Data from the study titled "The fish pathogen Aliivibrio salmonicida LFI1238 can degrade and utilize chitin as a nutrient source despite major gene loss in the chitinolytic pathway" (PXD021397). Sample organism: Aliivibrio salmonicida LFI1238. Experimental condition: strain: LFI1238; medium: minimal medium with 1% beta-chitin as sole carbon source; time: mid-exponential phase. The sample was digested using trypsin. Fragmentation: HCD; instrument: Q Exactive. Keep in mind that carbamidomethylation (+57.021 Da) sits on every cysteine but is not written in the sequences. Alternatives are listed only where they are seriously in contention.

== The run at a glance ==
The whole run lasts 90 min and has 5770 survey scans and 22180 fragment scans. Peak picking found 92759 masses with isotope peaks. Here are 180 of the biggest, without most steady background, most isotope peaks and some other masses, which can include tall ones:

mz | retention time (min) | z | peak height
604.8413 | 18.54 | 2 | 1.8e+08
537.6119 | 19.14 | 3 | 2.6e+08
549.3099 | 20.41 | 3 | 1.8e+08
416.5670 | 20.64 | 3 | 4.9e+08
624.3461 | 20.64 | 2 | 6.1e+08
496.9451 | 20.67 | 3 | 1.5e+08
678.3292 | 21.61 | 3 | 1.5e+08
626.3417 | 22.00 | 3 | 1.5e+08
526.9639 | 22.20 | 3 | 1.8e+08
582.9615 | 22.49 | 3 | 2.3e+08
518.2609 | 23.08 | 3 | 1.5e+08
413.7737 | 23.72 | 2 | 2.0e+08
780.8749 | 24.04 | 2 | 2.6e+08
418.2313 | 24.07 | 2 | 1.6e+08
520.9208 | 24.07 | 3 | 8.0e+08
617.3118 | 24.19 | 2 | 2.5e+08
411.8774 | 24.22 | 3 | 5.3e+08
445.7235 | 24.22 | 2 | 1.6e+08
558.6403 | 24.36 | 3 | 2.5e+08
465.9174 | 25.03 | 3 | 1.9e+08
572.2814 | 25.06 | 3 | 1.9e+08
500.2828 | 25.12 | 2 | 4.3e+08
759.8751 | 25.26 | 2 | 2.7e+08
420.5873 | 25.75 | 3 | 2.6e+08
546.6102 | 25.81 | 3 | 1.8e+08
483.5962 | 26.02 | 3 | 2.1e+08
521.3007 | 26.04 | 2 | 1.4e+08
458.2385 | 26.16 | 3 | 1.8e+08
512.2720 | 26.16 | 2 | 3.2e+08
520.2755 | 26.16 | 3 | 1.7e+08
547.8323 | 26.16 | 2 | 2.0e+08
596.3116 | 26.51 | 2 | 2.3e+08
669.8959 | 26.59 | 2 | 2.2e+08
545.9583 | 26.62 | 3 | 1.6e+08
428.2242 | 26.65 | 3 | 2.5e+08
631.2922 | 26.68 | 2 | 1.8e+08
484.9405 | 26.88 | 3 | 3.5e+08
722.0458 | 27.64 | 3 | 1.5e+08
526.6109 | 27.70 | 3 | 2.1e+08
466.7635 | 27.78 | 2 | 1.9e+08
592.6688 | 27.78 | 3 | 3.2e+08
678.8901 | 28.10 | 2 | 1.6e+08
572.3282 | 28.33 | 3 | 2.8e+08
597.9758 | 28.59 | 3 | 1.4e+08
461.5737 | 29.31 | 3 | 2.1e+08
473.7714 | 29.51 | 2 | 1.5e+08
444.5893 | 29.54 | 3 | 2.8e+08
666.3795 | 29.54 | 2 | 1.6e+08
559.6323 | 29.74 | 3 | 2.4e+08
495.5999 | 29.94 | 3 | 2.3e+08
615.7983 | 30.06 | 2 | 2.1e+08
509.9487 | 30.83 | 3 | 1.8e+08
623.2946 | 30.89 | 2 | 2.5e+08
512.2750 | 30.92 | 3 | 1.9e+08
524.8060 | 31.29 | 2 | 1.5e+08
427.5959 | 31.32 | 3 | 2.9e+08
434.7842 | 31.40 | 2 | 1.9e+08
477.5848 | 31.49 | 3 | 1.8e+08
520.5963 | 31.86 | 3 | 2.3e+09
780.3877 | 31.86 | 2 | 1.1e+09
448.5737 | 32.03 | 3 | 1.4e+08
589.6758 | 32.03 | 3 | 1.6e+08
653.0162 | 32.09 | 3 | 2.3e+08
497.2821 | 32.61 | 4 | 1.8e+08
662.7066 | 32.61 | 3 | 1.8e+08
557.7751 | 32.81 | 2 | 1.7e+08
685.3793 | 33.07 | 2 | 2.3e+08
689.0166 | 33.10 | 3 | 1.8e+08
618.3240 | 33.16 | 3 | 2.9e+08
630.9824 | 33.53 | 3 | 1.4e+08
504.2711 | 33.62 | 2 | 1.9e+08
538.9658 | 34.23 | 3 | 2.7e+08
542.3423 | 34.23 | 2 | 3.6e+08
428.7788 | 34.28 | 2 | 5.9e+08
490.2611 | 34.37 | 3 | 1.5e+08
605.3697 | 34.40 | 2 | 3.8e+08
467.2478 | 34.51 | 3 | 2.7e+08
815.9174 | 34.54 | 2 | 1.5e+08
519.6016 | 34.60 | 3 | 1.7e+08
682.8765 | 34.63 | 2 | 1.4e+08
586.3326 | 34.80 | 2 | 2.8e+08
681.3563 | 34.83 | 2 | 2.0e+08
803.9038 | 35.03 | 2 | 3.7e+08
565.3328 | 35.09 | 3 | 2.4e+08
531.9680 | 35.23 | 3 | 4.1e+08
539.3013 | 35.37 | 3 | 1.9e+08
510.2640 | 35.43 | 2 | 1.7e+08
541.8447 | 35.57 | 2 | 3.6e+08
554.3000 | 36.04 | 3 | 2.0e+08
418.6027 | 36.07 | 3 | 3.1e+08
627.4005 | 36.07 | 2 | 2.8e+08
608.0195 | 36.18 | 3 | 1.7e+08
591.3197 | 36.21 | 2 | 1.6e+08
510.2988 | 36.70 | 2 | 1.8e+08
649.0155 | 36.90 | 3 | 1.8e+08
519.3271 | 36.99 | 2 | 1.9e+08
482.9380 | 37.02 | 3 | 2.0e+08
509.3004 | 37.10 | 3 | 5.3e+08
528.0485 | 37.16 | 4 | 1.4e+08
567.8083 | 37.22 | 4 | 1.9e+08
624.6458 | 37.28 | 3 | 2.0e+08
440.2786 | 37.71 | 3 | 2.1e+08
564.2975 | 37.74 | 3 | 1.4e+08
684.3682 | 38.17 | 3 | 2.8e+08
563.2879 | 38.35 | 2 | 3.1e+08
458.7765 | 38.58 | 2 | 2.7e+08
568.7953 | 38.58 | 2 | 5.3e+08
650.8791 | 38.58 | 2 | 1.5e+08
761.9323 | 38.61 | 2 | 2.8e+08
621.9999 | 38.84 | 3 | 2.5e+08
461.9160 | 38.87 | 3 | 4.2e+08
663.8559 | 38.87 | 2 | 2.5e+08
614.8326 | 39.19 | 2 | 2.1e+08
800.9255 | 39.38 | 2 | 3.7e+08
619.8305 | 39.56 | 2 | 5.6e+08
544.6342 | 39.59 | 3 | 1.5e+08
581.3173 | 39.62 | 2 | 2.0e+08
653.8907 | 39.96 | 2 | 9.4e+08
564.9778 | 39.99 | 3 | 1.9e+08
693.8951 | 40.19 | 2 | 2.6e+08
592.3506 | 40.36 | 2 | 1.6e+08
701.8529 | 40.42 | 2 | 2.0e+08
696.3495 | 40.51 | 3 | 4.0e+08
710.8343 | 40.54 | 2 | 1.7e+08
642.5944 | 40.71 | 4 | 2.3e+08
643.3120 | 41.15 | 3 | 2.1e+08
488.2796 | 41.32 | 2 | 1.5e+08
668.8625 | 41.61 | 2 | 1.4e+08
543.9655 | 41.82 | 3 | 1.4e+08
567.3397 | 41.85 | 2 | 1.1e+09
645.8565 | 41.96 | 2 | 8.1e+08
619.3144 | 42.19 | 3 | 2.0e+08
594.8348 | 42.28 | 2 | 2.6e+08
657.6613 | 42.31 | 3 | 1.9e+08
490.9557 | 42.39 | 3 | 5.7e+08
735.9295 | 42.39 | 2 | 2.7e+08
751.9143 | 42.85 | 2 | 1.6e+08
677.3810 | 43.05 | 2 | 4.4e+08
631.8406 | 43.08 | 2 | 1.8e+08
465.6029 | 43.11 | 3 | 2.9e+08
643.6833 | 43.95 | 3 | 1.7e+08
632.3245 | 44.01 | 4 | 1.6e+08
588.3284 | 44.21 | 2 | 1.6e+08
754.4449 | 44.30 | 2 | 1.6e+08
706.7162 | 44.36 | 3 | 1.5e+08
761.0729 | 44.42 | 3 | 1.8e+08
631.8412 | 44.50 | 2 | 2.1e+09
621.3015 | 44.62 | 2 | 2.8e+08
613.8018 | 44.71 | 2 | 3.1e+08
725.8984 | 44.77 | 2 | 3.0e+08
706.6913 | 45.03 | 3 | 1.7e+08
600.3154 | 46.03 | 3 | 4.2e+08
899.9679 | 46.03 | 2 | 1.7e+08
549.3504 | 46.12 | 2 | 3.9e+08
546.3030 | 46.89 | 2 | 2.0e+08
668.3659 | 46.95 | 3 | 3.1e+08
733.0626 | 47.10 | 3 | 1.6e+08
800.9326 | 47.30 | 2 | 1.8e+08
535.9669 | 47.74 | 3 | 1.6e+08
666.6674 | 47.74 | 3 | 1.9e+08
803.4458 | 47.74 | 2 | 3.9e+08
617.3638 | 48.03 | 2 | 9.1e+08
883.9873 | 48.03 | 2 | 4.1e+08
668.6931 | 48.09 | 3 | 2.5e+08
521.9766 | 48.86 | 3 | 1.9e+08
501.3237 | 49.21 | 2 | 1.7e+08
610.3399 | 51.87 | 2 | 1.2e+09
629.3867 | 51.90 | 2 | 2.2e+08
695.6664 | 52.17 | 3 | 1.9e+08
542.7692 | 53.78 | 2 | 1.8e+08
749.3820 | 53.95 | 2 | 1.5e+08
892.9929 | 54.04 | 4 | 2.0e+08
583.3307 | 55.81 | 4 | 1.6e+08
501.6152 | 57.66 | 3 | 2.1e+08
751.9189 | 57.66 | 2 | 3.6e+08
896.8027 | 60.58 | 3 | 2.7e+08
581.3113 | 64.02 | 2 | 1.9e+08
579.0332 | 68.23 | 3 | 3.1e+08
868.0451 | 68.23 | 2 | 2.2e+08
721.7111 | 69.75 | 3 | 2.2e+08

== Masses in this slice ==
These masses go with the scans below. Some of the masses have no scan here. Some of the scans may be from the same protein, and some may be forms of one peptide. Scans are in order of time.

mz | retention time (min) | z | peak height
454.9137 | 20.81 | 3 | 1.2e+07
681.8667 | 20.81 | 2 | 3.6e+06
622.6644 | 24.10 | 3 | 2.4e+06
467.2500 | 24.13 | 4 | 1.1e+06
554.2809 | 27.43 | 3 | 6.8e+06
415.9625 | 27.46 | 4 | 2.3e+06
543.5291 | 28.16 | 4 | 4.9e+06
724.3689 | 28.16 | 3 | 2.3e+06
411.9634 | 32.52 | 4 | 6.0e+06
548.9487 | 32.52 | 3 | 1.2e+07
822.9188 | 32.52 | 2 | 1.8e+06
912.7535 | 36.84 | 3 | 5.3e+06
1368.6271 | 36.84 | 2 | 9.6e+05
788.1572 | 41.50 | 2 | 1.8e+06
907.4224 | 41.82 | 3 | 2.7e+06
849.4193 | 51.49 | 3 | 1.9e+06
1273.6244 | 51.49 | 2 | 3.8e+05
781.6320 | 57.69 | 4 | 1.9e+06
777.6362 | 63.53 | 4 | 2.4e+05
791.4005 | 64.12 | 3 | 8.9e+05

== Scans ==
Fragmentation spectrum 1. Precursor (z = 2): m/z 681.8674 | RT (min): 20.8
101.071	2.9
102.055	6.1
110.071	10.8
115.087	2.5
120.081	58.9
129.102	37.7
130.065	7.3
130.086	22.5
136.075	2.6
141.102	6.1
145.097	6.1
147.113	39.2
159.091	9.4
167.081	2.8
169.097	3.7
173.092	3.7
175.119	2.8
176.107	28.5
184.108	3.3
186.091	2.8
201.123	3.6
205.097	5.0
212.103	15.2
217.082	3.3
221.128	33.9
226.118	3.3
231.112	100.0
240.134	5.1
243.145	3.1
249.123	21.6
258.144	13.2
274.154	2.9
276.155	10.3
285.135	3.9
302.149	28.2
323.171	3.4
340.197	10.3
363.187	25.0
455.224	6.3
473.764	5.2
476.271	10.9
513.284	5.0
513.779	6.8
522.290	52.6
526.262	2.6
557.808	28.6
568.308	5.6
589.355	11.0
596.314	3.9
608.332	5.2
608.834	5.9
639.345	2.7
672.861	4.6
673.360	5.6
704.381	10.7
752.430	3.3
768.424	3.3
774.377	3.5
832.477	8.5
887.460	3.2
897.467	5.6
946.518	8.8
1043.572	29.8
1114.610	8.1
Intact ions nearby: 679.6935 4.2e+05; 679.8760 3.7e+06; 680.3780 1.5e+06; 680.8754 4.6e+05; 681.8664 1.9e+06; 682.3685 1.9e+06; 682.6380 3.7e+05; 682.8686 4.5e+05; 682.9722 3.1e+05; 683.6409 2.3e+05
Peaks accounted for: 147.113 -> y1 +K, 276.155 -> y2 +E, 363.187 -> y3 +S, 476.271 -> y4 +L, 589.355 -> y5 +I, 704.381 -> y6 +D, 832.477 -> y7 +K, 946.518 -> y8 +N, 473.764 -> y8^2, 1043.572 -> y9 +P, 522.290 -> y9^2, 1114.610 -> y10 +A, 557.808 -> y10^2, 608.332 -> y11^2 +T, 249.123 -> b2 +FT, 774.377 -> b7, 887.460 -> b8 +I, 129.102 -> y1-H2O, 130.086 -> y1-NH3, 258.144 -> y2-H2O, 513.284 -> y9-H2O^2, 513.779 -> y9-NH3^2, 231.112 -> b2-H2O, 302.149 -> b3-H2O, 221.128 -> a2, 672.861 -> p-H2O^2, 141.102 -> int(AP-CO), 145.097 -> int(TA-CO), 169.097 -> int(AP), 173.092 -> int(TA), 184.108 -> int(PN-CO), 201.123 -> int(LS), 212.103 -> int(PN), 217.082 -> int(SE), 243.145 -> int(NK), 340.197 -> int(PNK), 455.224 -> int(PNKD), 568.308 -> int(PNKDI), 102.055 -> immonium E, 120.081 -> immonium F, 608.834 -> y11^2 isotope, 673.360 -> p-H2O^2 isotope
Top candidate: FTAPNKDILSEK [0.99]
Protein: S-ribosylhomocysteine lyase (luxS, B6EGB5)

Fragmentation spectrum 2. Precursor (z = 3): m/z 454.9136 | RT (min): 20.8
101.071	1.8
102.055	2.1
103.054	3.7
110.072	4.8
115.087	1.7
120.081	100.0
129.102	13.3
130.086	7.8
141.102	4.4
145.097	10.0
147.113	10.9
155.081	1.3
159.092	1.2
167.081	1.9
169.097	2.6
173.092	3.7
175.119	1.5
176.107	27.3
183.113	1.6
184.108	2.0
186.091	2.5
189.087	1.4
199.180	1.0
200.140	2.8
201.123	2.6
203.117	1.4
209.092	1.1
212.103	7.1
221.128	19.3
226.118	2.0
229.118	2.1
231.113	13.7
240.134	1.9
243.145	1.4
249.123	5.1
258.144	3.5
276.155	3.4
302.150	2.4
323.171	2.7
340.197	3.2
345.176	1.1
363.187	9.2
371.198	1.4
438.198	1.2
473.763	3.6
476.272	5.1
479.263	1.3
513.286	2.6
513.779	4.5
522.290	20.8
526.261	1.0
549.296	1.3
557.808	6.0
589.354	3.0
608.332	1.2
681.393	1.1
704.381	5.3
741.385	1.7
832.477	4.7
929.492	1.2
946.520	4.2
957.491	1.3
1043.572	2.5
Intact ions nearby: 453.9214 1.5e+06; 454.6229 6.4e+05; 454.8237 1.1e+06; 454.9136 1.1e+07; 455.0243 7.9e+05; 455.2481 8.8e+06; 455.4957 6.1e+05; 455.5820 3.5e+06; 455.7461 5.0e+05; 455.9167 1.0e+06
Same neutral mass as scan 1, in a different charge state and at about the same time. Recurring here: scan 1's y6, y7, y8, y8^2, y9, y9^2, y10^2 and y11^2.
Peaks accounted for: 147.113 -> y1 +K, 276.155 -> y2 +E, 363.187 -> y3 +S, 476.272 -> y4 +L, 589.354 -> y5 +I, 704.381 -> y6 +D, 832.477 -> y7 +K, 946.520 -> y8 +N, 473.763 -> y8^2, 1043.572 -> y9 +P, 522.290 -> y9^2, 557.808 -> y10^2 +A, 608.332 -> y11^2 +T, 249.123 -> b2 +FT, 129.102 -> y1-H2O, 130.086 -> y1-NH3, 258.144 -> y2-H2O, 345.176 -> y3-H2O, 173.092 -> y3-H2O^2, 929.492 -> y8-NH3, 513.286 -> y9-H2O^2, 513.779 -> y9-NH3^2, 549.296 -> y10-NH3^2, 231.113 -> b2-H2O, 302.150 -> b3-H2O, 221.128 -> a2, 141.102 -> int(AP-CO), 169.097 -> int(AP), 183.113 -> int(LS-H2O), 184.108 -> int(PN-CO), 201.123 -> int(LS), 212.103 -> int(PN), 229.118 -> int(DI), 243.145 -> int(NK), 340.197 -> int(PNK), 681.393 -> int(PNKDIL), 102.055 -> immonium E, 120.081 -> immonium F
Top candidate: FTAPNKDILSEK [0.99]
Protein: S-ribosylhomocysteine lyase (luxS, B6EGB5)

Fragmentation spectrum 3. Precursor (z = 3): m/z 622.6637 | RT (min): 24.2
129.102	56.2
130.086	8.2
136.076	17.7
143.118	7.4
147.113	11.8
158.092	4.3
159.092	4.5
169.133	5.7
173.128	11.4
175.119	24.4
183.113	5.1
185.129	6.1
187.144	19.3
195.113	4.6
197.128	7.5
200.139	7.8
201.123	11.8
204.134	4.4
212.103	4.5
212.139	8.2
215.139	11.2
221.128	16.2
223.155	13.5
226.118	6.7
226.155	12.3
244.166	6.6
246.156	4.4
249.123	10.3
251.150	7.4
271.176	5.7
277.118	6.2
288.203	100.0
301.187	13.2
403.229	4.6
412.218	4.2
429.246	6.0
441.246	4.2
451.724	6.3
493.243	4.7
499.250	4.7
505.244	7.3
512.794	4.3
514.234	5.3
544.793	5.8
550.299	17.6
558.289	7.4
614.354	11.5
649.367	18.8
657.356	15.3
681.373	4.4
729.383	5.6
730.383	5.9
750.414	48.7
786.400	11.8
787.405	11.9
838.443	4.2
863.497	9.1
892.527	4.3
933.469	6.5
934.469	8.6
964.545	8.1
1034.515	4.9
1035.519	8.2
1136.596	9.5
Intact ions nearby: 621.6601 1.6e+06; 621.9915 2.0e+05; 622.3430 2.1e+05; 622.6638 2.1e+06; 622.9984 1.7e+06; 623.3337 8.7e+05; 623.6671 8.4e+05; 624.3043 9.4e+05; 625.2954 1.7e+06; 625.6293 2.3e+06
Peaks accounted for: 175.119 -> y1 +R, 288.203 -> y2 +L, 403.229 -> y3 +D, 550.299 -> y4 +F, 649.367 -> y5 +V, 750.414 -> y6 +T, 863.497 -> y7 +I, 964.545 -> y8 +T, 1136.596 -> y10 +GD, 681.373 -> y12^2 +PK, 505.244 -> b4, 451.724 -> b8^2, 158.092 -> y1-NH3, 271.176 -> y2-NH3, 212.139 -> b2-CH4SO, 441.246 -> b4-CH4SO, 838.443 -> b8-CH4SO, 493.243 -> b9-H2O^2, 173.128 -> int(TV-CO), 183.113 -> int(TV-H2O), 187.144 -> int(TI-CO), 197.128 -> int(TI-H2O), 201.123 -> int(TV), 215.139 -> int(TI), 226.155 -> int(PK), 499.250 -> int(PKGDT)
Top candidate: KM(+15.99)QTPKGDTITVFDLR [0.99]
Protein: S-ribosylhomocysteine lyase (luxS, B6EGB5)

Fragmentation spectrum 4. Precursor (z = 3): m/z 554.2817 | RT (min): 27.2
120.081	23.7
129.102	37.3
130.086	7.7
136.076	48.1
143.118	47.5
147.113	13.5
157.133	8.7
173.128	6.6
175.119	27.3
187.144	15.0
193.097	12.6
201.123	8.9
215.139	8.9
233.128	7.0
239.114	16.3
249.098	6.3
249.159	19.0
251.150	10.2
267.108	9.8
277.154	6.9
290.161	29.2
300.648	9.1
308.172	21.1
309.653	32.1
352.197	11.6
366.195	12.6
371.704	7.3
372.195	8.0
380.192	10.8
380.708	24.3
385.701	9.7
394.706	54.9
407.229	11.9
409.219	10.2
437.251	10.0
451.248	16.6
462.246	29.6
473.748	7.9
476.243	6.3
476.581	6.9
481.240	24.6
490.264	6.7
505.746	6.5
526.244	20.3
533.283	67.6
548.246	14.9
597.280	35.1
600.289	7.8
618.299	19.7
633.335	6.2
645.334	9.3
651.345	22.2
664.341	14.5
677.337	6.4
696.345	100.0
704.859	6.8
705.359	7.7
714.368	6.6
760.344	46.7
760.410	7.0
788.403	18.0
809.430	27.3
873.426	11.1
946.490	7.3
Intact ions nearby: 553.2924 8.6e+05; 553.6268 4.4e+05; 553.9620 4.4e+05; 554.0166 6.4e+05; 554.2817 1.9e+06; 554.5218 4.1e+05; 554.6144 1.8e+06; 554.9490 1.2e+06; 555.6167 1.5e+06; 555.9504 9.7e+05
Peaks accounted for: 175.119 -> y1 +R, 526.244 -> y4 +GFM(+15.99), 597.280 -> y5 +A, 760.344 -> y6 +Y, 873.426 -> y7 +L, 505.746 -> y8^2 +H, 677.337 -> y11^2 +TLE, 308.172 -> b3 +GIH, 409.219 -> b4 +T, 651.345 -> b6 +LE, 788.403 -> b7 +H, 394.706 -> b7^2, 451.248 -> b8^2 +L, 462.246 -> y4-CH4SO, 533.283 -> y5-CH4SO, 696.345 -> y6-CH4SO, 809.430 -> y7-CH4SO, 946.490 -> y8-CH4SO, 473.748 -> y8-CH4SO^2, 618.299 -> y10-NH3^2, 645.334 -> y11-CH4SO^2, 290.161 -> b3-H2O, 633.335 -> b6-H2O, 385.701 -> b7-H2O^2, 143.118 -> a2, 760.410 -> a7, 187.144 -> int(TL-CO), 215.139 -> int(TL), 239.114 -> int(HT), 249.098 -> int(EH-H2O), 249.159 -> int(LY-CO), 251.150 -> int(IH), 267.108 -> int(EH), 277.154 -> int(LY), 352.197 -> int(IHT), 380.192 -> int(LEH), 481.240 -> int(HTLE), 120.081 -> immonium F, 136.076 -> immonium Y
Top candidate: GIHTLEHLYAGFM(+15.99)R [0.99]
Protein: S-ribosylhomocysteine lyase (luxS, B6EGB5)

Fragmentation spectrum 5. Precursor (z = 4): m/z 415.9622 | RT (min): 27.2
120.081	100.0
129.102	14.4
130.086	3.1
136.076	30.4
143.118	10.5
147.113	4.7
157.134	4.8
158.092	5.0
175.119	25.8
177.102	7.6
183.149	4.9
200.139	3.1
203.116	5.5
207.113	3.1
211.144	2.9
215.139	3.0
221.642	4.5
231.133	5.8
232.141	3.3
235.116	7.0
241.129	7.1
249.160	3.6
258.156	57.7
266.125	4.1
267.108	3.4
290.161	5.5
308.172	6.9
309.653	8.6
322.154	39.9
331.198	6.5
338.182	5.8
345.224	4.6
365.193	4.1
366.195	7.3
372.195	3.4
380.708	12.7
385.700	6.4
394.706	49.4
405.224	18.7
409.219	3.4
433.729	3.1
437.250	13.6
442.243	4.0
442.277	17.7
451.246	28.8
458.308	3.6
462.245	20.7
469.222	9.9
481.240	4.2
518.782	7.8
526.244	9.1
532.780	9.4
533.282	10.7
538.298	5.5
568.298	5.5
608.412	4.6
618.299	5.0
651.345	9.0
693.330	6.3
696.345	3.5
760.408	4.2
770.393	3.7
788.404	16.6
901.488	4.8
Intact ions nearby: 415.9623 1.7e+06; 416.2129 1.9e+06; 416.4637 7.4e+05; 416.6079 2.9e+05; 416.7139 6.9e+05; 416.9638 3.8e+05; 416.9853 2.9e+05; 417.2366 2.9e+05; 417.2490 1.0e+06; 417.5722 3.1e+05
Same neutral mass as scan 4, at another charge and at about the same time. Recurring here: that scan's b3, b4, b6, b7, b7^2, b8^2, y1 and y4.
Peaks accounted for: 175.119 -> y1 +R, 322.154 -> y2 +M(+15.99), 469.222 -> y3 +F, 235.116 -> y3^2, 526.244 -> y4 +G, 308.172 -> b3 +GIH, 409.219 -> b4 +T, 651.345 -> b6 +LE, 788.404 -> b7 +H, 394.706 -> b7^2, 901.488 -> b8 +L, 451.246 -> b8^2, 532.780 -> b9^2 +Y, 568.298 -> b10^2 +A, 158.092 -> y1-NH3, 258.156 -> y2-CH4SO, 405.224 -> y3-CH4SO, 203.116 -> y3-CH4SO^2, 462.245 -> y4-CH4SO, 533.282 -> y5-CH4SO, 696.345 -> y6-CH4SO, 618.299 -> y10-NH3^2, 290.161 -> b3-H2O, 770.393 -> b7-H2O, 385.700 -> b7-H2O^2, 442.243 -> b8-H2O^2, 143.118 -> a2, 760.408 -> a7, 215.139 -> int(TL), 267.108 -> int(EH), 481.240 -> int(HTLE), 120.081 -> immonium F, 136.076 -> immonium Y
Top candidate: GIHTLEHLYAGFM(+15.99)R [0.99]
Protein: S-ribosylhomocysteine lyase (luxS, B6EGB5)

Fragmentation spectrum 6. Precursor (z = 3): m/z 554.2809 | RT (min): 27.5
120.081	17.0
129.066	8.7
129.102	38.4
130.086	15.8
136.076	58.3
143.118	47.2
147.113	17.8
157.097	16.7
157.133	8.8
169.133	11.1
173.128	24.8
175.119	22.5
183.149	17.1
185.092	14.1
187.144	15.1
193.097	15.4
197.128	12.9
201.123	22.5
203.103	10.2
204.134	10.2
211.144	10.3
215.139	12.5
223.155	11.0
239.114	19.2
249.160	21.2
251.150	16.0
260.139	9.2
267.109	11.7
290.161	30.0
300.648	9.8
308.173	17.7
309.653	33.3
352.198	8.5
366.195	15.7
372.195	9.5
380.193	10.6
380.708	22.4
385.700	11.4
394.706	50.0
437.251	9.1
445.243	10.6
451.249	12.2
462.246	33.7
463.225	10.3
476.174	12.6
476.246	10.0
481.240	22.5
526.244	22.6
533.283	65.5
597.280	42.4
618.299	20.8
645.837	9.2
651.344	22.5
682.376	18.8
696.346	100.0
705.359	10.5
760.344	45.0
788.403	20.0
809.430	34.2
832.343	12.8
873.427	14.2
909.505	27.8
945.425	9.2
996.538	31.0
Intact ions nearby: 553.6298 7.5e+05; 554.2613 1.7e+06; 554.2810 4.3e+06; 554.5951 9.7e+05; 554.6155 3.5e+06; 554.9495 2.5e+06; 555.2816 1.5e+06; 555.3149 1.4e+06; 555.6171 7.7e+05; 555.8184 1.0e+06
The same neutral mass as scan 5, in a different charge state and at about the same time. Recurring here: that scan's b3, b6, b7, b7^2, b8^2, y1 and y4.
Peaks accounted for: 175.119 -> y1 +R, 526.244 -> y4 +GFM(+15.99), 597.280 -> y5 +A, 760.344 -> y6 +Y, 873.427 -> y7 +L, 308.173 -> b3 +GIH, 651.344 -> b6 +TLE, 788.403 -> b7 +H, 394.706 -> b7^2, 451.249 -> b8^2 +L, 462.246 -> y4-CH4SO, 533.283 -> y5-CH4SO, 696.346 -> y6-CH4SO, 809.430 -> y7-CH4SO, 618.299 -> y10-NH3^2, 290.161 -> b3-H2O, 385.700 -> b7-H2O^2, 143.118 -> a2, 352.198 -> int(IHT), 380.193 -> int(LEH), 481.240 -> int(HTLE), 120.081 -> immonium F, 136.076 -> immonium Y
Top candidate: GIHTLEHLYAGFM(+15.99)R [0.99]
Protein: S-ribosylhomocysteine lyase (luxS, B6EGB5)

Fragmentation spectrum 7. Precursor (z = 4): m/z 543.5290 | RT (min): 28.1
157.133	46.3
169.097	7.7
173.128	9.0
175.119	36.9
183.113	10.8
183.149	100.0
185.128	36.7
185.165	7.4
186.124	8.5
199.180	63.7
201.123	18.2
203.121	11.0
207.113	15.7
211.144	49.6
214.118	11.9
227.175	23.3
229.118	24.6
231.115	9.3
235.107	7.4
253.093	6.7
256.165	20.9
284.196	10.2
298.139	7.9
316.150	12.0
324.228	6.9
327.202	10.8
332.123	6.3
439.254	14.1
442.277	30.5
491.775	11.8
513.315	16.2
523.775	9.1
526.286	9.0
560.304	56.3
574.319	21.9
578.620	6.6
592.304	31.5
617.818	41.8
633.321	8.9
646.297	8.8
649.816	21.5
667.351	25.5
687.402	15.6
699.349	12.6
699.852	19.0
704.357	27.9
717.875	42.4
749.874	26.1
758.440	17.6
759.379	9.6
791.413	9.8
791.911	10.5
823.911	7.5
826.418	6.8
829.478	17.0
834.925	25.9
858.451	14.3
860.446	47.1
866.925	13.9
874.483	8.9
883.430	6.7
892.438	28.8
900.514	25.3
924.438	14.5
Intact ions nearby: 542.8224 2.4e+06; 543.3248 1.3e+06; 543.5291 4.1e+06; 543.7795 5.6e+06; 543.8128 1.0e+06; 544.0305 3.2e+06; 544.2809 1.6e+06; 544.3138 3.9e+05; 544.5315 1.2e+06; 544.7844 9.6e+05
Peaks accounted for: 175.119 -> y1 +R, 442.277 -> y4 +PAV, 513.315 -> y5 +A, 523.775 -> y9^2, 592.304 -> y10^2 +H, 649.816 -> y11^2 +D, 699.349 -> y12^2 +V, 749.874 -> y13^2 +T, 866.925 -> y15^2 +SF, 924.438 -> y16^2 +D, 211.144 -> b2 +PL, 324.228 -> b3 +L, 439.254 -> b4 +D, 526.286 -> b5 +S, 491.775 -> y9-CH4SO^2, 560.304 -> y10-CH4SO^2, 617.818 -> y11-CH4SO^2, 667.351 -> y12-CH4SO^2, 717.875 -> y13-CH4SO^2, 834.925 -> y15-CH4SO^2, 892.438 -> y16-CH4SO^2, 183.149 -> a2, 298.139 -> int(EAP), 316.150 -> int(LDS), 699.852 -> y12^2 isotope
Top candidate: PLLDSFTVDHTRM(+15.99)EAPAVR [0.99]
Protein: S-ribosylhomocysteine lyase (luxS, B6EGB5)
Probable second peptide in the scan: ALAAALGQIEK/2 at m/z 542.82, with 185.128 -> b2, 256.165 -> b3, 327.202 -> b4, 574.319 -> y5, 687.402 -> y6, 758.440 -> y7, 829.478 -> y8, 900.514 -> y9

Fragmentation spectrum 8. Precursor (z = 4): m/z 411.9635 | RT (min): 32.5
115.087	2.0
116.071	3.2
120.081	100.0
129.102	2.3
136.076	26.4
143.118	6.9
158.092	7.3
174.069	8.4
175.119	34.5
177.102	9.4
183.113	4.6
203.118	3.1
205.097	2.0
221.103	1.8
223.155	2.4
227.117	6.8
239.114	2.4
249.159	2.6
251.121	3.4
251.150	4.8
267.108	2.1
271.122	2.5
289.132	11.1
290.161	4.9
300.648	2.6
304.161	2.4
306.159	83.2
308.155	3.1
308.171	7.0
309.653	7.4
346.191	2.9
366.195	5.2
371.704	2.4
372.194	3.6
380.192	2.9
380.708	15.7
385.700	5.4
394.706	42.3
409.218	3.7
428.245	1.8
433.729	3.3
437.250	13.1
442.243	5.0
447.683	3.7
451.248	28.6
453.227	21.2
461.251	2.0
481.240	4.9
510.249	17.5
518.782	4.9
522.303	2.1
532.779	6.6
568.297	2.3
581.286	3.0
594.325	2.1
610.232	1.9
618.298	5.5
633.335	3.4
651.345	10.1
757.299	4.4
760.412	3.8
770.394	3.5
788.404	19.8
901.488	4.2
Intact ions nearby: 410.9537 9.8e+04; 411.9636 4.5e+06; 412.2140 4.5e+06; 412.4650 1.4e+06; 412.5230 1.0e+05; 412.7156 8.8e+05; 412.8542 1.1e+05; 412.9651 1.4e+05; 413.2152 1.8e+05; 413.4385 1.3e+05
Against scan 5, the neutral mass is about 15.99 Da lighter. Recurring here: scan 5's b6, b7, b7^2, b8, b8^2, b9^2, b10^2 and y1. Moved by the same mass, divided by the ion's charge: that scan's y2 to 306.159, y3 to 453.227, y3^2 to 227.117, y4 to 510.249.
Peaks accounted for: 175.119 -> y1 +R, 306.159 -> y2 +M, 453.227 -> y3 +F, 227.117 -> y3^2, 510.249 -> y4 +G, 581.286 -> y5 +A, 308.171 -> b3 +GIH, 409.218 -> b4 +T, 522.303 -> b5 +L, 651.345 -> b6 +E, 788.404 -> b7 +H, 394.706 -> b7^2, 901.488 -> b8 +L, 451.248 -> b8^2, 532.779 -> b9^2 +Y, 568.297 -> b10^2 +A, 158.092 -> y1-NH3, 289.132 -> y2-NH3, 290.161 -> b3-H2O, 633.335 -> b6-H2O, 770.394 -> b7-H2O, 385.700 -> b7-H2O^2, 442.243 -> b8-H2O^2, 143.118 -> a2, 760.412 -> a7, 177.102 -> int(GF-CO), 205.097 -> int(GF), 221.103 -> int(HT-H2O), 223.155 -> int(IH-CO), 239.114 -> int(HT), 251.150 -> int(IH), 267.108 -> int(EH), 380.192 -> int(LEH), 481.240 -> int(HTLE), 120.081 -> immonium F, 136.076 -> immonium Y
Top candidate: GIHTLEHLYAGFMR [0.99]
Protein: S-ribosylhomocysteine lyase (luxS, B6EGB5)

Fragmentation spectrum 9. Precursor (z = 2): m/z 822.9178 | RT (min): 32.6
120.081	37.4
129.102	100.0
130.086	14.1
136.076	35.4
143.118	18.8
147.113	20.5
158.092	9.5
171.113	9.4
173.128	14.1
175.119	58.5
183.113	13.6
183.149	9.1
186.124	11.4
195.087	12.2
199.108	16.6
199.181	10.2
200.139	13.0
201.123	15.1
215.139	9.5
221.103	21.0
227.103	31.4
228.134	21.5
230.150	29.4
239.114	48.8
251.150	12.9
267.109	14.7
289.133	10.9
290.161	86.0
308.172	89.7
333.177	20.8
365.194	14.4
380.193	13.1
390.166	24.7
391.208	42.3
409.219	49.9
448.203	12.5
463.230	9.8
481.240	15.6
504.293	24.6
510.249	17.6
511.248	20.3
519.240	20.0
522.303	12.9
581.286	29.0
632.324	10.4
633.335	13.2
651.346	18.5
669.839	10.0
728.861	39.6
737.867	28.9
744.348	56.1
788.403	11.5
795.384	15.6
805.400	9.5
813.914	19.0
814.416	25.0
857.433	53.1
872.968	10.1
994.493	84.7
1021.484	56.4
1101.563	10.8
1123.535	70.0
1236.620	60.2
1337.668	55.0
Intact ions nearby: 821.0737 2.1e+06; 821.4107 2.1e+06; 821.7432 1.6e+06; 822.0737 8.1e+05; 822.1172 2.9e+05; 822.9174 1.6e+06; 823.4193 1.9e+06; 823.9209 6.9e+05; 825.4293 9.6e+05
Same neutral mass as scan 8, in a different charge state and at about the same time. Shared peaks include scan 8's b3, b4, b5, b6, b7, y1, y4 and y5.
Peaks accounted for: 175.119 -> y1 +R, 510.249 -> y4 +GFM, 581.286 -> y5 +A, 744.348 -> y6 +Y, 857.433 -> y7 +L, 994.493 -> y8 +H, 1123.535 -> y9 +E, 1236.620 -> y10 +L, 1337.668 -> y11 +T, 737.867 -> y12^2 +H, 171.113 -> b2 +GI, 308.172 -> b3 +H, 409.219 -> b4 +T, 522.303 -> b5 +L, 651.346 -> b6 +E, 788.403 -> b7 +H, 158.092 -> y1-NH3, 289.133 -> y2-NH3, 728.861 -> y12-H2O^2, 290.161 -> b3-H2O, 391.208 -> b4-H2O, 504.293 -> b5-H2O, 633.335 -> b6-H2O, 143.118 -> a2, 813.914 -> p-H2O^2, 215.139 -> int(TL), 221.103 -> int(HT-H2O), 239.114 -> int(HT), 251.150 -> int(IH), 267.109 -> int(EH), 380.193 -> int(LEH), 481.240 -> int(HTLE), 120.081 -> immonium F, 136.076 -> immonium Y, 814.416 -> p-H2O^2 isotope
Top candidate: GIHTLEHLYAGFMR [0.99]
Protein: S-ribosylhomocysteine lyase (luxS, B6EGB5)

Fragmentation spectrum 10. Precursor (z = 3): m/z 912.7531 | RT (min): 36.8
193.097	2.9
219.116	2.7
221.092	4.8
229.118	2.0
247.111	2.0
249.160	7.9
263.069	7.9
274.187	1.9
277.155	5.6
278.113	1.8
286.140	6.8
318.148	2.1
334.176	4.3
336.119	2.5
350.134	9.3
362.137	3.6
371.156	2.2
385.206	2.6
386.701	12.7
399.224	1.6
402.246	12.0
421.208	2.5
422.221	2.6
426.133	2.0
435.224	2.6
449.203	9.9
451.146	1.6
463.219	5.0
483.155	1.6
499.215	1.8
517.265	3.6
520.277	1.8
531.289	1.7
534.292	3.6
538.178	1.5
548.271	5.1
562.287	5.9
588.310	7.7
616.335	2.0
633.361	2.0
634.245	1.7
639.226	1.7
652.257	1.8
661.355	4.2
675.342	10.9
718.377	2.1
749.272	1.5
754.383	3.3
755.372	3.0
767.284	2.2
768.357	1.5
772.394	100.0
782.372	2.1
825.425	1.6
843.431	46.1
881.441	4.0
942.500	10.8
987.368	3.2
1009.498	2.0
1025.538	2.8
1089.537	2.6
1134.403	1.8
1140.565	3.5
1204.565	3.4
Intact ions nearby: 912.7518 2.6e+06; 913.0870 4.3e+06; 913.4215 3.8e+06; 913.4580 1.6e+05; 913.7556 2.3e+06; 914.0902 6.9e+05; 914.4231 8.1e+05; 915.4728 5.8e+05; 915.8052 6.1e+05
Peaks accounted for: 274.187 -> y2 +VR, 402.246 -> y4 +GA, 531.289 -> y5 +E, 588.310 -> y6 +G, 675.342 -> y7 +S, 772.394 -> y8 +P, 386.701 -> y8^2, 843.431 -> y9 +A, 422.221 -> y9^2, 942.500 -> y10 +V, 1089.537 -> y11 +M(+15.99), 1204.565 -> y12 +D, 277.155 -> b2 +IY, 334.176 -> b3 +G, 463.219 -> b4 +E, 562.287 -> b5 +V, 661.355 -> b6 +V, 718.377 -> b7 +G, 881.441 -> b8 +Y, 1009.498 -> b10 +GA, 754.383 -> y8-H2O, 755.372 -> y8-NH3, 825.425 -> y9-H2O, 1025.538 -> y11-CH4SO, 1140.565 -> y12-CH4SO, 249.160 -> a2, 435.224 -> a4, 534.292 -> a5, 633.361 -> a6, 193.097 -> int(YG-CO), 219.116 -> int(M(+15.99)V-CO), 221.092 -> int(YG), 229.118 -> int(EV), 247.111 -> int(M(+15.99)V), 263.069 -> int(DM(+15.99)), 278.113 -> int(GYG), 286.140 -> int(GEV), 318.148 -> int(M(+15.99)VA), 336.119 -> int(DGY), 350.134 -> int(YGE), 362.137 -> int(DM(+15.99)V), 371.156 -> int(PSGE), 385.206 -> int(GEVV), 426.133 -> int(YDM(+15.99)), 449.203 -> int(YGEV), 451.146 -> int(DGYD), 483.155 -> int(GYDM(+15.99)), 499.215 -> int(PSGEGA)
Top candidate: IYGEVVGYGATSDGYDM(+15.99)VAPSGEGAVR [0.99]
Protein: 3-oxoacyl-[acyl-carrier-protein] synthase 1 (fabB, B6EIW2)

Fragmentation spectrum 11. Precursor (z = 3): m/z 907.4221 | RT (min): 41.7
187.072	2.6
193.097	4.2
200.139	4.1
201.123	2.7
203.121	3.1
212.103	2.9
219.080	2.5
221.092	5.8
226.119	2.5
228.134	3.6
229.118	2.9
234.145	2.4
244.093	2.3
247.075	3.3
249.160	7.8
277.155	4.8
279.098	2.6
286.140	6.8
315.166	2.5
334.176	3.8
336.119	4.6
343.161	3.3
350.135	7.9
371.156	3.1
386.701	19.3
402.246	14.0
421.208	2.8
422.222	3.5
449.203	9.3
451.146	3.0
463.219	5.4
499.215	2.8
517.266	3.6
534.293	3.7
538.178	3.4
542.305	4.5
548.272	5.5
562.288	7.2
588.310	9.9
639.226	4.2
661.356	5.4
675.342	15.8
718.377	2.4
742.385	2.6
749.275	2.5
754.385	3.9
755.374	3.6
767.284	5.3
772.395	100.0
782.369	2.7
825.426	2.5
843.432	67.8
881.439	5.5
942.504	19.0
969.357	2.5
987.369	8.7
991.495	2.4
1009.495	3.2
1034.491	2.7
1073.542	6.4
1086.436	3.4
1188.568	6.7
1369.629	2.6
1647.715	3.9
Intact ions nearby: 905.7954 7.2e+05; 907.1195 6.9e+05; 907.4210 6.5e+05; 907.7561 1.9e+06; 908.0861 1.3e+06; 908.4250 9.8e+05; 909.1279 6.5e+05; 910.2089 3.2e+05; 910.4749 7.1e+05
Relative to scan 10, this peptide measures about 15.99 Da lighter. Recurring here: scan 10's y4, y6, y7, y8, y8^2, y9, y9^2 and y10. Moved by the same mass: that scan's y11 to 1073.542, y12 to 1188.568.
Peaks accounted for: 402.246 -> y4, 588.310 -> y6 +GE, 675.342 -> y7 +S, 772.395 -> y8 +P, 386.701 -> y8^2, 843.432 -> y9 +A, 422.222 -> y9^2, 942.504 -> y10 +V, 1073.542 -> y11 +M, 1188.568 -> y12 +D, 277.155 -> b2 +IY, 334.176 -> b3 +G, 463.219 -> b4 +E, 562.288 -> b5 +V, 661.356 -> b6 +V, 718.377 -> b7 +G, 881.439 -> b8 +Y, 1009.495 -> b10 +GA, 1369.629 -> b14, 1647.715 -> b16 +YD, 754.385 -> y8-H2O, 755.374 -> y8-NH3, 825.426 -> y9-H2O, 991.495 -> b10-H2O, 249.160 -> a2, 534.293 -> a5, 187.072 -> int(GE), 193.097 -> int(YG-CO), 201.123 -> int(EV-CO), 219.080 -> int(DM-CO), 221.092 -> int(YG), 228.134 -> int(GAV), 229.118 -> int(EV), 244.093 -> int(GEG), 247.075 -> int(DM), 279.098 -> int(YD), 286.140 -> int(GEV), 336.119 -> int(DGY), 350.135 -> int(YGE), 371.156 -> int(PSGE), 449.203 -> int(YGEV), 451.146 -> int(DGYD), 499.215 -> int(PSGEGA)
Top candidate: IYGEVVGYGATSDGYDMVAPSGEGAVR [0.99]
Protein: 3-oxoacyl-[acyl-carrier-protein] synthase 1 (fabB, B6EIW2)

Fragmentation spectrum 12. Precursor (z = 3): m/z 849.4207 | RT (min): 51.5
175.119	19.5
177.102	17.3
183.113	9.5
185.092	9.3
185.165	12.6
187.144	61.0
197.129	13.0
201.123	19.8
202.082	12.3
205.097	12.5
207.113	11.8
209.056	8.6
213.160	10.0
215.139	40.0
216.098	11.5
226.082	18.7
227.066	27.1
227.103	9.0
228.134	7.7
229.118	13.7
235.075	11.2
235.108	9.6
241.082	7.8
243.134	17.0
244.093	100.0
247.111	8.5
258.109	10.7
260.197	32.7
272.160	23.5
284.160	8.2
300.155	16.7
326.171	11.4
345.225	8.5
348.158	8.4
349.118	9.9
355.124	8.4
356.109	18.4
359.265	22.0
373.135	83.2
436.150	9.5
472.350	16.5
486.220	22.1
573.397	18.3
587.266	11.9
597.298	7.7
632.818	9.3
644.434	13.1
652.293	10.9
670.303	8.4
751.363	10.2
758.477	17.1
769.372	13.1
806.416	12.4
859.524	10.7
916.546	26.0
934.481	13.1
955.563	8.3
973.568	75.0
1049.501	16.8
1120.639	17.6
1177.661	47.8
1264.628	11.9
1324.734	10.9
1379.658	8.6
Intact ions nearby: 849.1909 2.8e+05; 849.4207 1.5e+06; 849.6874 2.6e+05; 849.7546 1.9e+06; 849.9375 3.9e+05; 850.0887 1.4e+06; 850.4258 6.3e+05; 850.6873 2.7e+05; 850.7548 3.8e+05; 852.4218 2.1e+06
Peaks accounted for: 260.197 -> y2 +IK, 359.265 -> y3 +V, 472.350 -> y4 +L, 573.397 -> y5 +T, 644.434 -> y6 +A, 758.477 -> y7 +N, 859.524 -> y8 +T, 916.546 -> y9 +G, 973.568 -> y10 +G, 1120.639 -> y11 +F, 1177.661 -> y12 +G, 1324.734 -> y13 +F, 244.093 -> b2 +DQ, 373.135 -> b3 +E, 486.220 -> b4 +L, 587.266 -> b5 +T, 955.563 -> y10-H2O, 226.082 -> b2-H2O, 227.066 -> b2-NH3, 355.124 -> b3-H2O, 356.109 -> b3-NH3, 670.303 -> b6-H2O, 769.372 -> b7-H2O, 216.098 -> a2, 177.102 -> int(FG-CO), 183.113 -> int(TV-H2O), 185.165 -> int(LV-CO), 187.144 -> int(LT-CO), 197.129 -> int(LT-H2O), 201.123 -> int(TV), 202.082 -> int(SN), 205.097 -> int(FG), 207.113 -> int(SF-CO), 213.160 -> int(LV), 215.139 -> int(LT), 235.075 -> int(M(+15.99)S), 235.108 -> int(SF), 243.134 -> int(EL), 247.111 -> int(VM(+15.99)), 258.109 -> int(QE), 348.158 -> int(TVM(+15.99)), 349.118 -> int(M(+15.99)SN), 436.150 -> int(M(+15.99)SNS)
Top candidate: DQELTTVM(+15.99)SNSFGFGGTNATLVIK [0.99]
Protein: 3-oxoacyl-[acyl-carrier-protein] synthase 1 (fabB, B6EIW2)

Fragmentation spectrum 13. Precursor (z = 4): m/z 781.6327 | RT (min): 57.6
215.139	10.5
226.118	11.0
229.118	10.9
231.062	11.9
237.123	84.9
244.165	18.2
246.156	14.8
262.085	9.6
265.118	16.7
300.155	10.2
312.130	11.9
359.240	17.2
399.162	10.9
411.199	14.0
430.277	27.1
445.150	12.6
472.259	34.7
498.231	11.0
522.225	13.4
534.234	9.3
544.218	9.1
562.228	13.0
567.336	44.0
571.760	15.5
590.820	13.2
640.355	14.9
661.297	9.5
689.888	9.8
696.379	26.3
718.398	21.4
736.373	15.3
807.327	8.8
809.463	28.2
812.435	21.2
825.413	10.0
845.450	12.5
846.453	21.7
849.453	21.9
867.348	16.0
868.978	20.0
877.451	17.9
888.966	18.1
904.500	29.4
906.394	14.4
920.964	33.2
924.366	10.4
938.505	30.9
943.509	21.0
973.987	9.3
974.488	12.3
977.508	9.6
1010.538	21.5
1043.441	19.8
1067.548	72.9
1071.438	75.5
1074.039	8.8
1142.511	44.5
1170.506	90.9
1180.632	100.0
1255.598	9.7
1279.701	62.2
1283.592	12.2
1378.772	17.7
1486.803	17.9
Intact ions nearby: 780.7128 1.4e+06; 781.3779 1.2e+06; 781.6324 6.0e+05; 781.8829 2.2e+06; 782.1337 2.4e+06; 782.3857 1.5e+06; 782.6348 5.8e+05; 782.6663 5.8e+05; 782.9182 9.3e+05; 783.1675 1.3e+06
Peaks accounted for: 246.156 -> y2 +AR, 359.240 -> y3 +L, 430.277 -> y4 +A, 567.336 -> y5 +H, 696.379 -> y6 +E, 809.463 -> y7 +L, 938.505 -> y8 +E, 1067.548 -> y9 +E, 1180.632 -> y10 +I, 590.820 -> y10^2, 1279.701 -> y11 +V, 640.355 -> y11^2, 1378.772 -> y12 +V, 689.888 -> y12^2, 877.451 -> y17^2, 920.964 -> y18^2 +S, 977.508 -> y19^2 +I, 265.118 -> b2 +TY, 867.348 -> b7, 924.366 -> b8 +G, 1071.438 -> b9 +F, 1170.506 -> b10 +V, 1283.592 -> b11 +I, 845.450 -> y17-CH4SO^2, 888.966 -> y18-CH4SO^2, 237.123 -> a2, 1043.441 -> a9, 1142.511 -> a10, 1255.598 -> a11, 262.085 -> int(GGM(+15.99))
Top candidate: TYDTDRDGFVISGGGGM(+15.99)VVIEELEHALAR [0.99]
Protein: 3-oxoacyl-[acyl-carrier-protein] synthase 1 (fabB, B6EIW2)

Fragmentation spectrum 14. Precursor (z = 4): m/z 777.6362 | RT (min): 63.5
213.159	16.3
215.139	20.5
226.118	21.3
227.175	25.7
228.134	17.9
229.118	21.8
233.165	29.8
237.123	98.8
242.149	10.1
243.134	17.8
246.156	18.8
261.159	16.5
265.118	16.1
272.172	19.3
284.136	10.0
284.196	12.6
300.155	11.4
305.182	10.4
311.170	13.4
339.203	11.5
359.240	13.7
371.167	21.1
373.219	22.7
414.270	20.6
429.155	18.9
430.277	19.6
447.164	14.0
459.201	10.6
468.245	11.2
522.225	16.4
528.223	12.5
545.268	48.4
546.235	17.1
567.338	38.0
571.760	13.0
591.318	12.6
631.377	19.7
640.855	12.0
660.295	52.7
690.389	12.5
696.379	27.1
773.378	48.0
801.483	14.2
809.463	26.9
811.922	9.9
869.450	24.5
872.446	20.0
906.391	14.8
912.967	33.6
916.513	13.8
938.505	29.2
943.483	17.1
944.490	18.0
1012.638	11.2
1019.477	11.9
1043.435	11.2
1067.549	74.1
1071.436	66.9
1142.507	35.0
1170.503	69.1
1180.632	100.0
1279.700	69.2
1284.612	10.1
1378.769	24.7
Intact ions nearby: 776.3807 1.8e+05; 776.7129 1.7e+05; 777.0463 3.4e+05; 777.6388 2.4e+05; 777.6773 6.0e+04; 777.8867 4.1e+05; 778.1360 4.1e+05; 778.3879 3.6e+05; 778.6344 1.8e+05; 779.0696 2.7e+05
Against scan 13, the neutral mass is about 15.99 Da lighter. Shared peaks include that scan's y5, y6, y7, y8, y9, y10, y11 and y12. Shifted by that mass, divided by the ion's charge: scan 13's y17^2 to 869.450, y18^2 to 912.967.
Peaks accounted for: 246.156 -> y2 +AR, 359.240 -> y3 +L, 430.277 -> y4 +A, 567.338 -> y5 +H, 696.379 -> y6 +E, 809.463 -> y7 +L, 938.505 -> y8 +E, 1067.549 -> y9 +E, 1180.632 -> y10 +I, 1279.700 -> y11 +V, 1378.769 -> y12 +V, 869.450 -> y17^2, 912.967 -> y18^2 +S, 265.118 -> b2 +TY, 1071.436 -> b9, 1170.503 -> b10 +V, 906.391 -> b18-NH3^2, 237.123 -> a2, 1142.507 -> a10, 773.378 -> p-NH3^4, 213.159 -> int(VI), 215.139 -> int(IE-CO), 243.134 -> int(IE)
Top candidate: TYDTDRDGFVISGGGGMVVIEELEHALAR [0.99]
Protein: 3-oxoacyl-[acyl-carrier-protein] synthase 1 (fabB, B6EIW2)

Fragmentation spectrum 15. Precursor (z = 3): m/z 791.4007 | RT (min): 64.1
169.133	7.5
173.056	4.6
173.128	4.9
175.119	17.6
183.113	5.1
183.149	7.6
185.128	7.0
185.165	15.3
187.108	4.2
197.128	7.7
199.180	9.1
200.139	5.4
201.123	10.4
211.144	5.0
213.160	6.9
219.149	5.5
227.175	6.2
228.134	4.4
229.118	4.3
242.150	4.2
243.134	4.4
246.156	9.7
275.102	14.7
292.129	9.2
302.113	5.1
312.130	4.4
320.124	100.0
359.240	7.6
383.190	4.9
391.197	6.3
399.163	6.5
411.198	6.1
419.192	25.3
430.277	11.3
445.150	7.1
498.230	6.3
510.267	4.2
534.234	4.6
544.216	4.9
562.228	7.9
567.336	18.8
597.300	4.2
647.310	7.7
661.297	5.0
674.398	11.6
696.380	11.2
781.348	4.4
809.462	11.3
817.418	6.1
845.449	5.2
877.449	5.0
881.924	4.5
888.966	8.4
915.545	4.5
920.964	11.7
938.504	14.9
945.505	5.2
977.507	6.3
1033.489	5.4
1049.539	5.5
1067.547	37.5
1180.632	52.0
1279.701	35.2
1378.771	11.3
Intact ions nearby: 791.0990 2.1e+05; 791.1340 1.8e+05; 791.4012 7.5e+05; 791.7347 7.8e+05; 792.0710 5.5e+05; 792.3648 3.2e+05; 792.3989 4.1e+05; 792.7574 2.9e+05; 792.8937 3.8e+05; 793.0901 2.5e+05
Relative to scan 13, the neutral mass is about 751.32 Da lighter. The peaks in common include scan 13's y8, y9, y10, y11, y12, y17^2, y18^2 and y19^2. Shifted by that mass: that scan's b9 to 320.124 (b3 here), b10 to 419.192 (b4 here).
Peaks accounted for: 175.119 -> y1 +R, 246.156 -> y2 +A, 359.240 -> y3 +L, 430.277 -> y4 +A, 567.336 -> y5 +H, 696.380 -> y6 +E, 809.462 -> y7 +L, 938.504 -> y8 +E, 1067.547 -> y9 +E, 1180.632 -> y10 +I, 1279.701 -> y11 +V, 1378.771 -> y12 +V, 877.449 -> y17^2, 920.964 -> y18^2 +S, 977.507 -> y19^2 +I, 173.056 -> b2 +DG, 320.124 -> b3 +F, 419.192 -> b4 +V, 1049.539 -> y9-H2O, 845.449 -> y17-CH4SO^2, 888.966 -> y18-CH4SO^2, 945.505 -> y19-CH4SO^2, 302.113 -> b3-H2O, 292.129 -> a3, 391.197 -> a4, 173.128 -> int(IS-CO), 183.113 -> int(IS-H2O), 185.128 -> int(AL), 185.165 -> int(VI-CO), 201.123 -> int(IS), 213.160 -> int(VI), 243.134 -> int(IE)
Top candidate: DGFVISGGGGM(+15.99)VVIEELEHALAR [0.99]
Protein: 3-oxoacyl-[acyl-carrier-protein] synthase 1 (fabB, B6EIW2)

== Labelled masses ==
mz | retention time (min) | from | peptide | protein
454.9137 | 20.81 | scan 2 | FTAPNKDILSEK | luxS
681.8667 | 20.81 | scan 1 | FTAPNKDILSEK | luxS
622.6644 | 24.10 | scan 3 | KM(+15.99)QTPKGDTITVFDLR | luxS
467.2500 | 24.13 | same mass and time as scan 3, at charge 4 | KM(+15.99)QTPKGDTITVFDLR | luxS
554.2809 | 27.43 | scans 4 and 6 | GIHTLEHLYAGFM(+15.99)R | luxS
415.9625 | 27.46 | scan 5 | GIHTLEHLYAGFM(+15.99)R | luxS
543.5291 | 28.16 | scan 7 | PLLDSFTVDHTRM(+15.99)EAPAVR | luxS
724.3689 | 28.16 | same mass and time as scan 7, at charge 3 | PLLDSFTVDHTRM(+15.99)EAPAVR | luxS
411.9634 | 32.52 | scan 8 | GIHTLEHLYAGFMR | luxS
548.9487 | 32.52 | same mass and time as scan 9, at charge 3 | GIHTLEHLYAGFMR | luxS
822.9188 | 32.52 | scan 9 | GIHTLEHLYAGFMR | luxS
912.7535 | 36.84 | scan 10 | IYGEVVGYGATSDGYDM(+15.99)VAPSGEGAVR | fabB
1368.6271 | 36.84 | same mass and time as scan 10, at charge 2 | IYGEVVGYGATSDGYDM(+15.99)VAPSGEGAVR | fabB
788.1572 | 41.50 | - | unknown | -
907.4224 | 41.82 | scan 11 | IYGEVVGYGATSDGYDMVAPSGEGAVR | fabB
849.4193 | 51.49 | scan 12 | DQELTTVM(+15.99)SNSFGFGGTNATLVIK | fabB
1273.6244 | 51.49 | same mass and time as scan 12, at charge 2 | DQELTTVM(+15.99)SNSFGFGGTNATLVIK | fabB
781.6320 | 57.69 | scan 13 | TYDTDRDGFVISGGGGM(+15.99)VVIEELEHALAR | fabB
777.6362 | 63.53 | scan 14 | TYDTDRDGFVISGGGGMVVIEELEHALAR | fabB
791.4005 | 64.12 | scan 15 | DGFVISGGGGM(+15.99)VVIEELEHALAR | fabB

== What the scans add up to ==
- Scans 1, 2, 3, 4, 5, 6, 7, 8 and 9: 4 peptides of S-ribosylhomocysteine lyase (luxS, B6EGB5). These scans cover residues 2-20 and 24-65 of its 172 residues.
- Scans 10, 11, 12, 13, 14 and 15: 4 peptides of 3-oxoacyl-[acyl-carrier-protein] synthase 1 (fabB, B6EIW2). These scans cover residues 219-247, 251-277 and 376-399 of its 403 residues.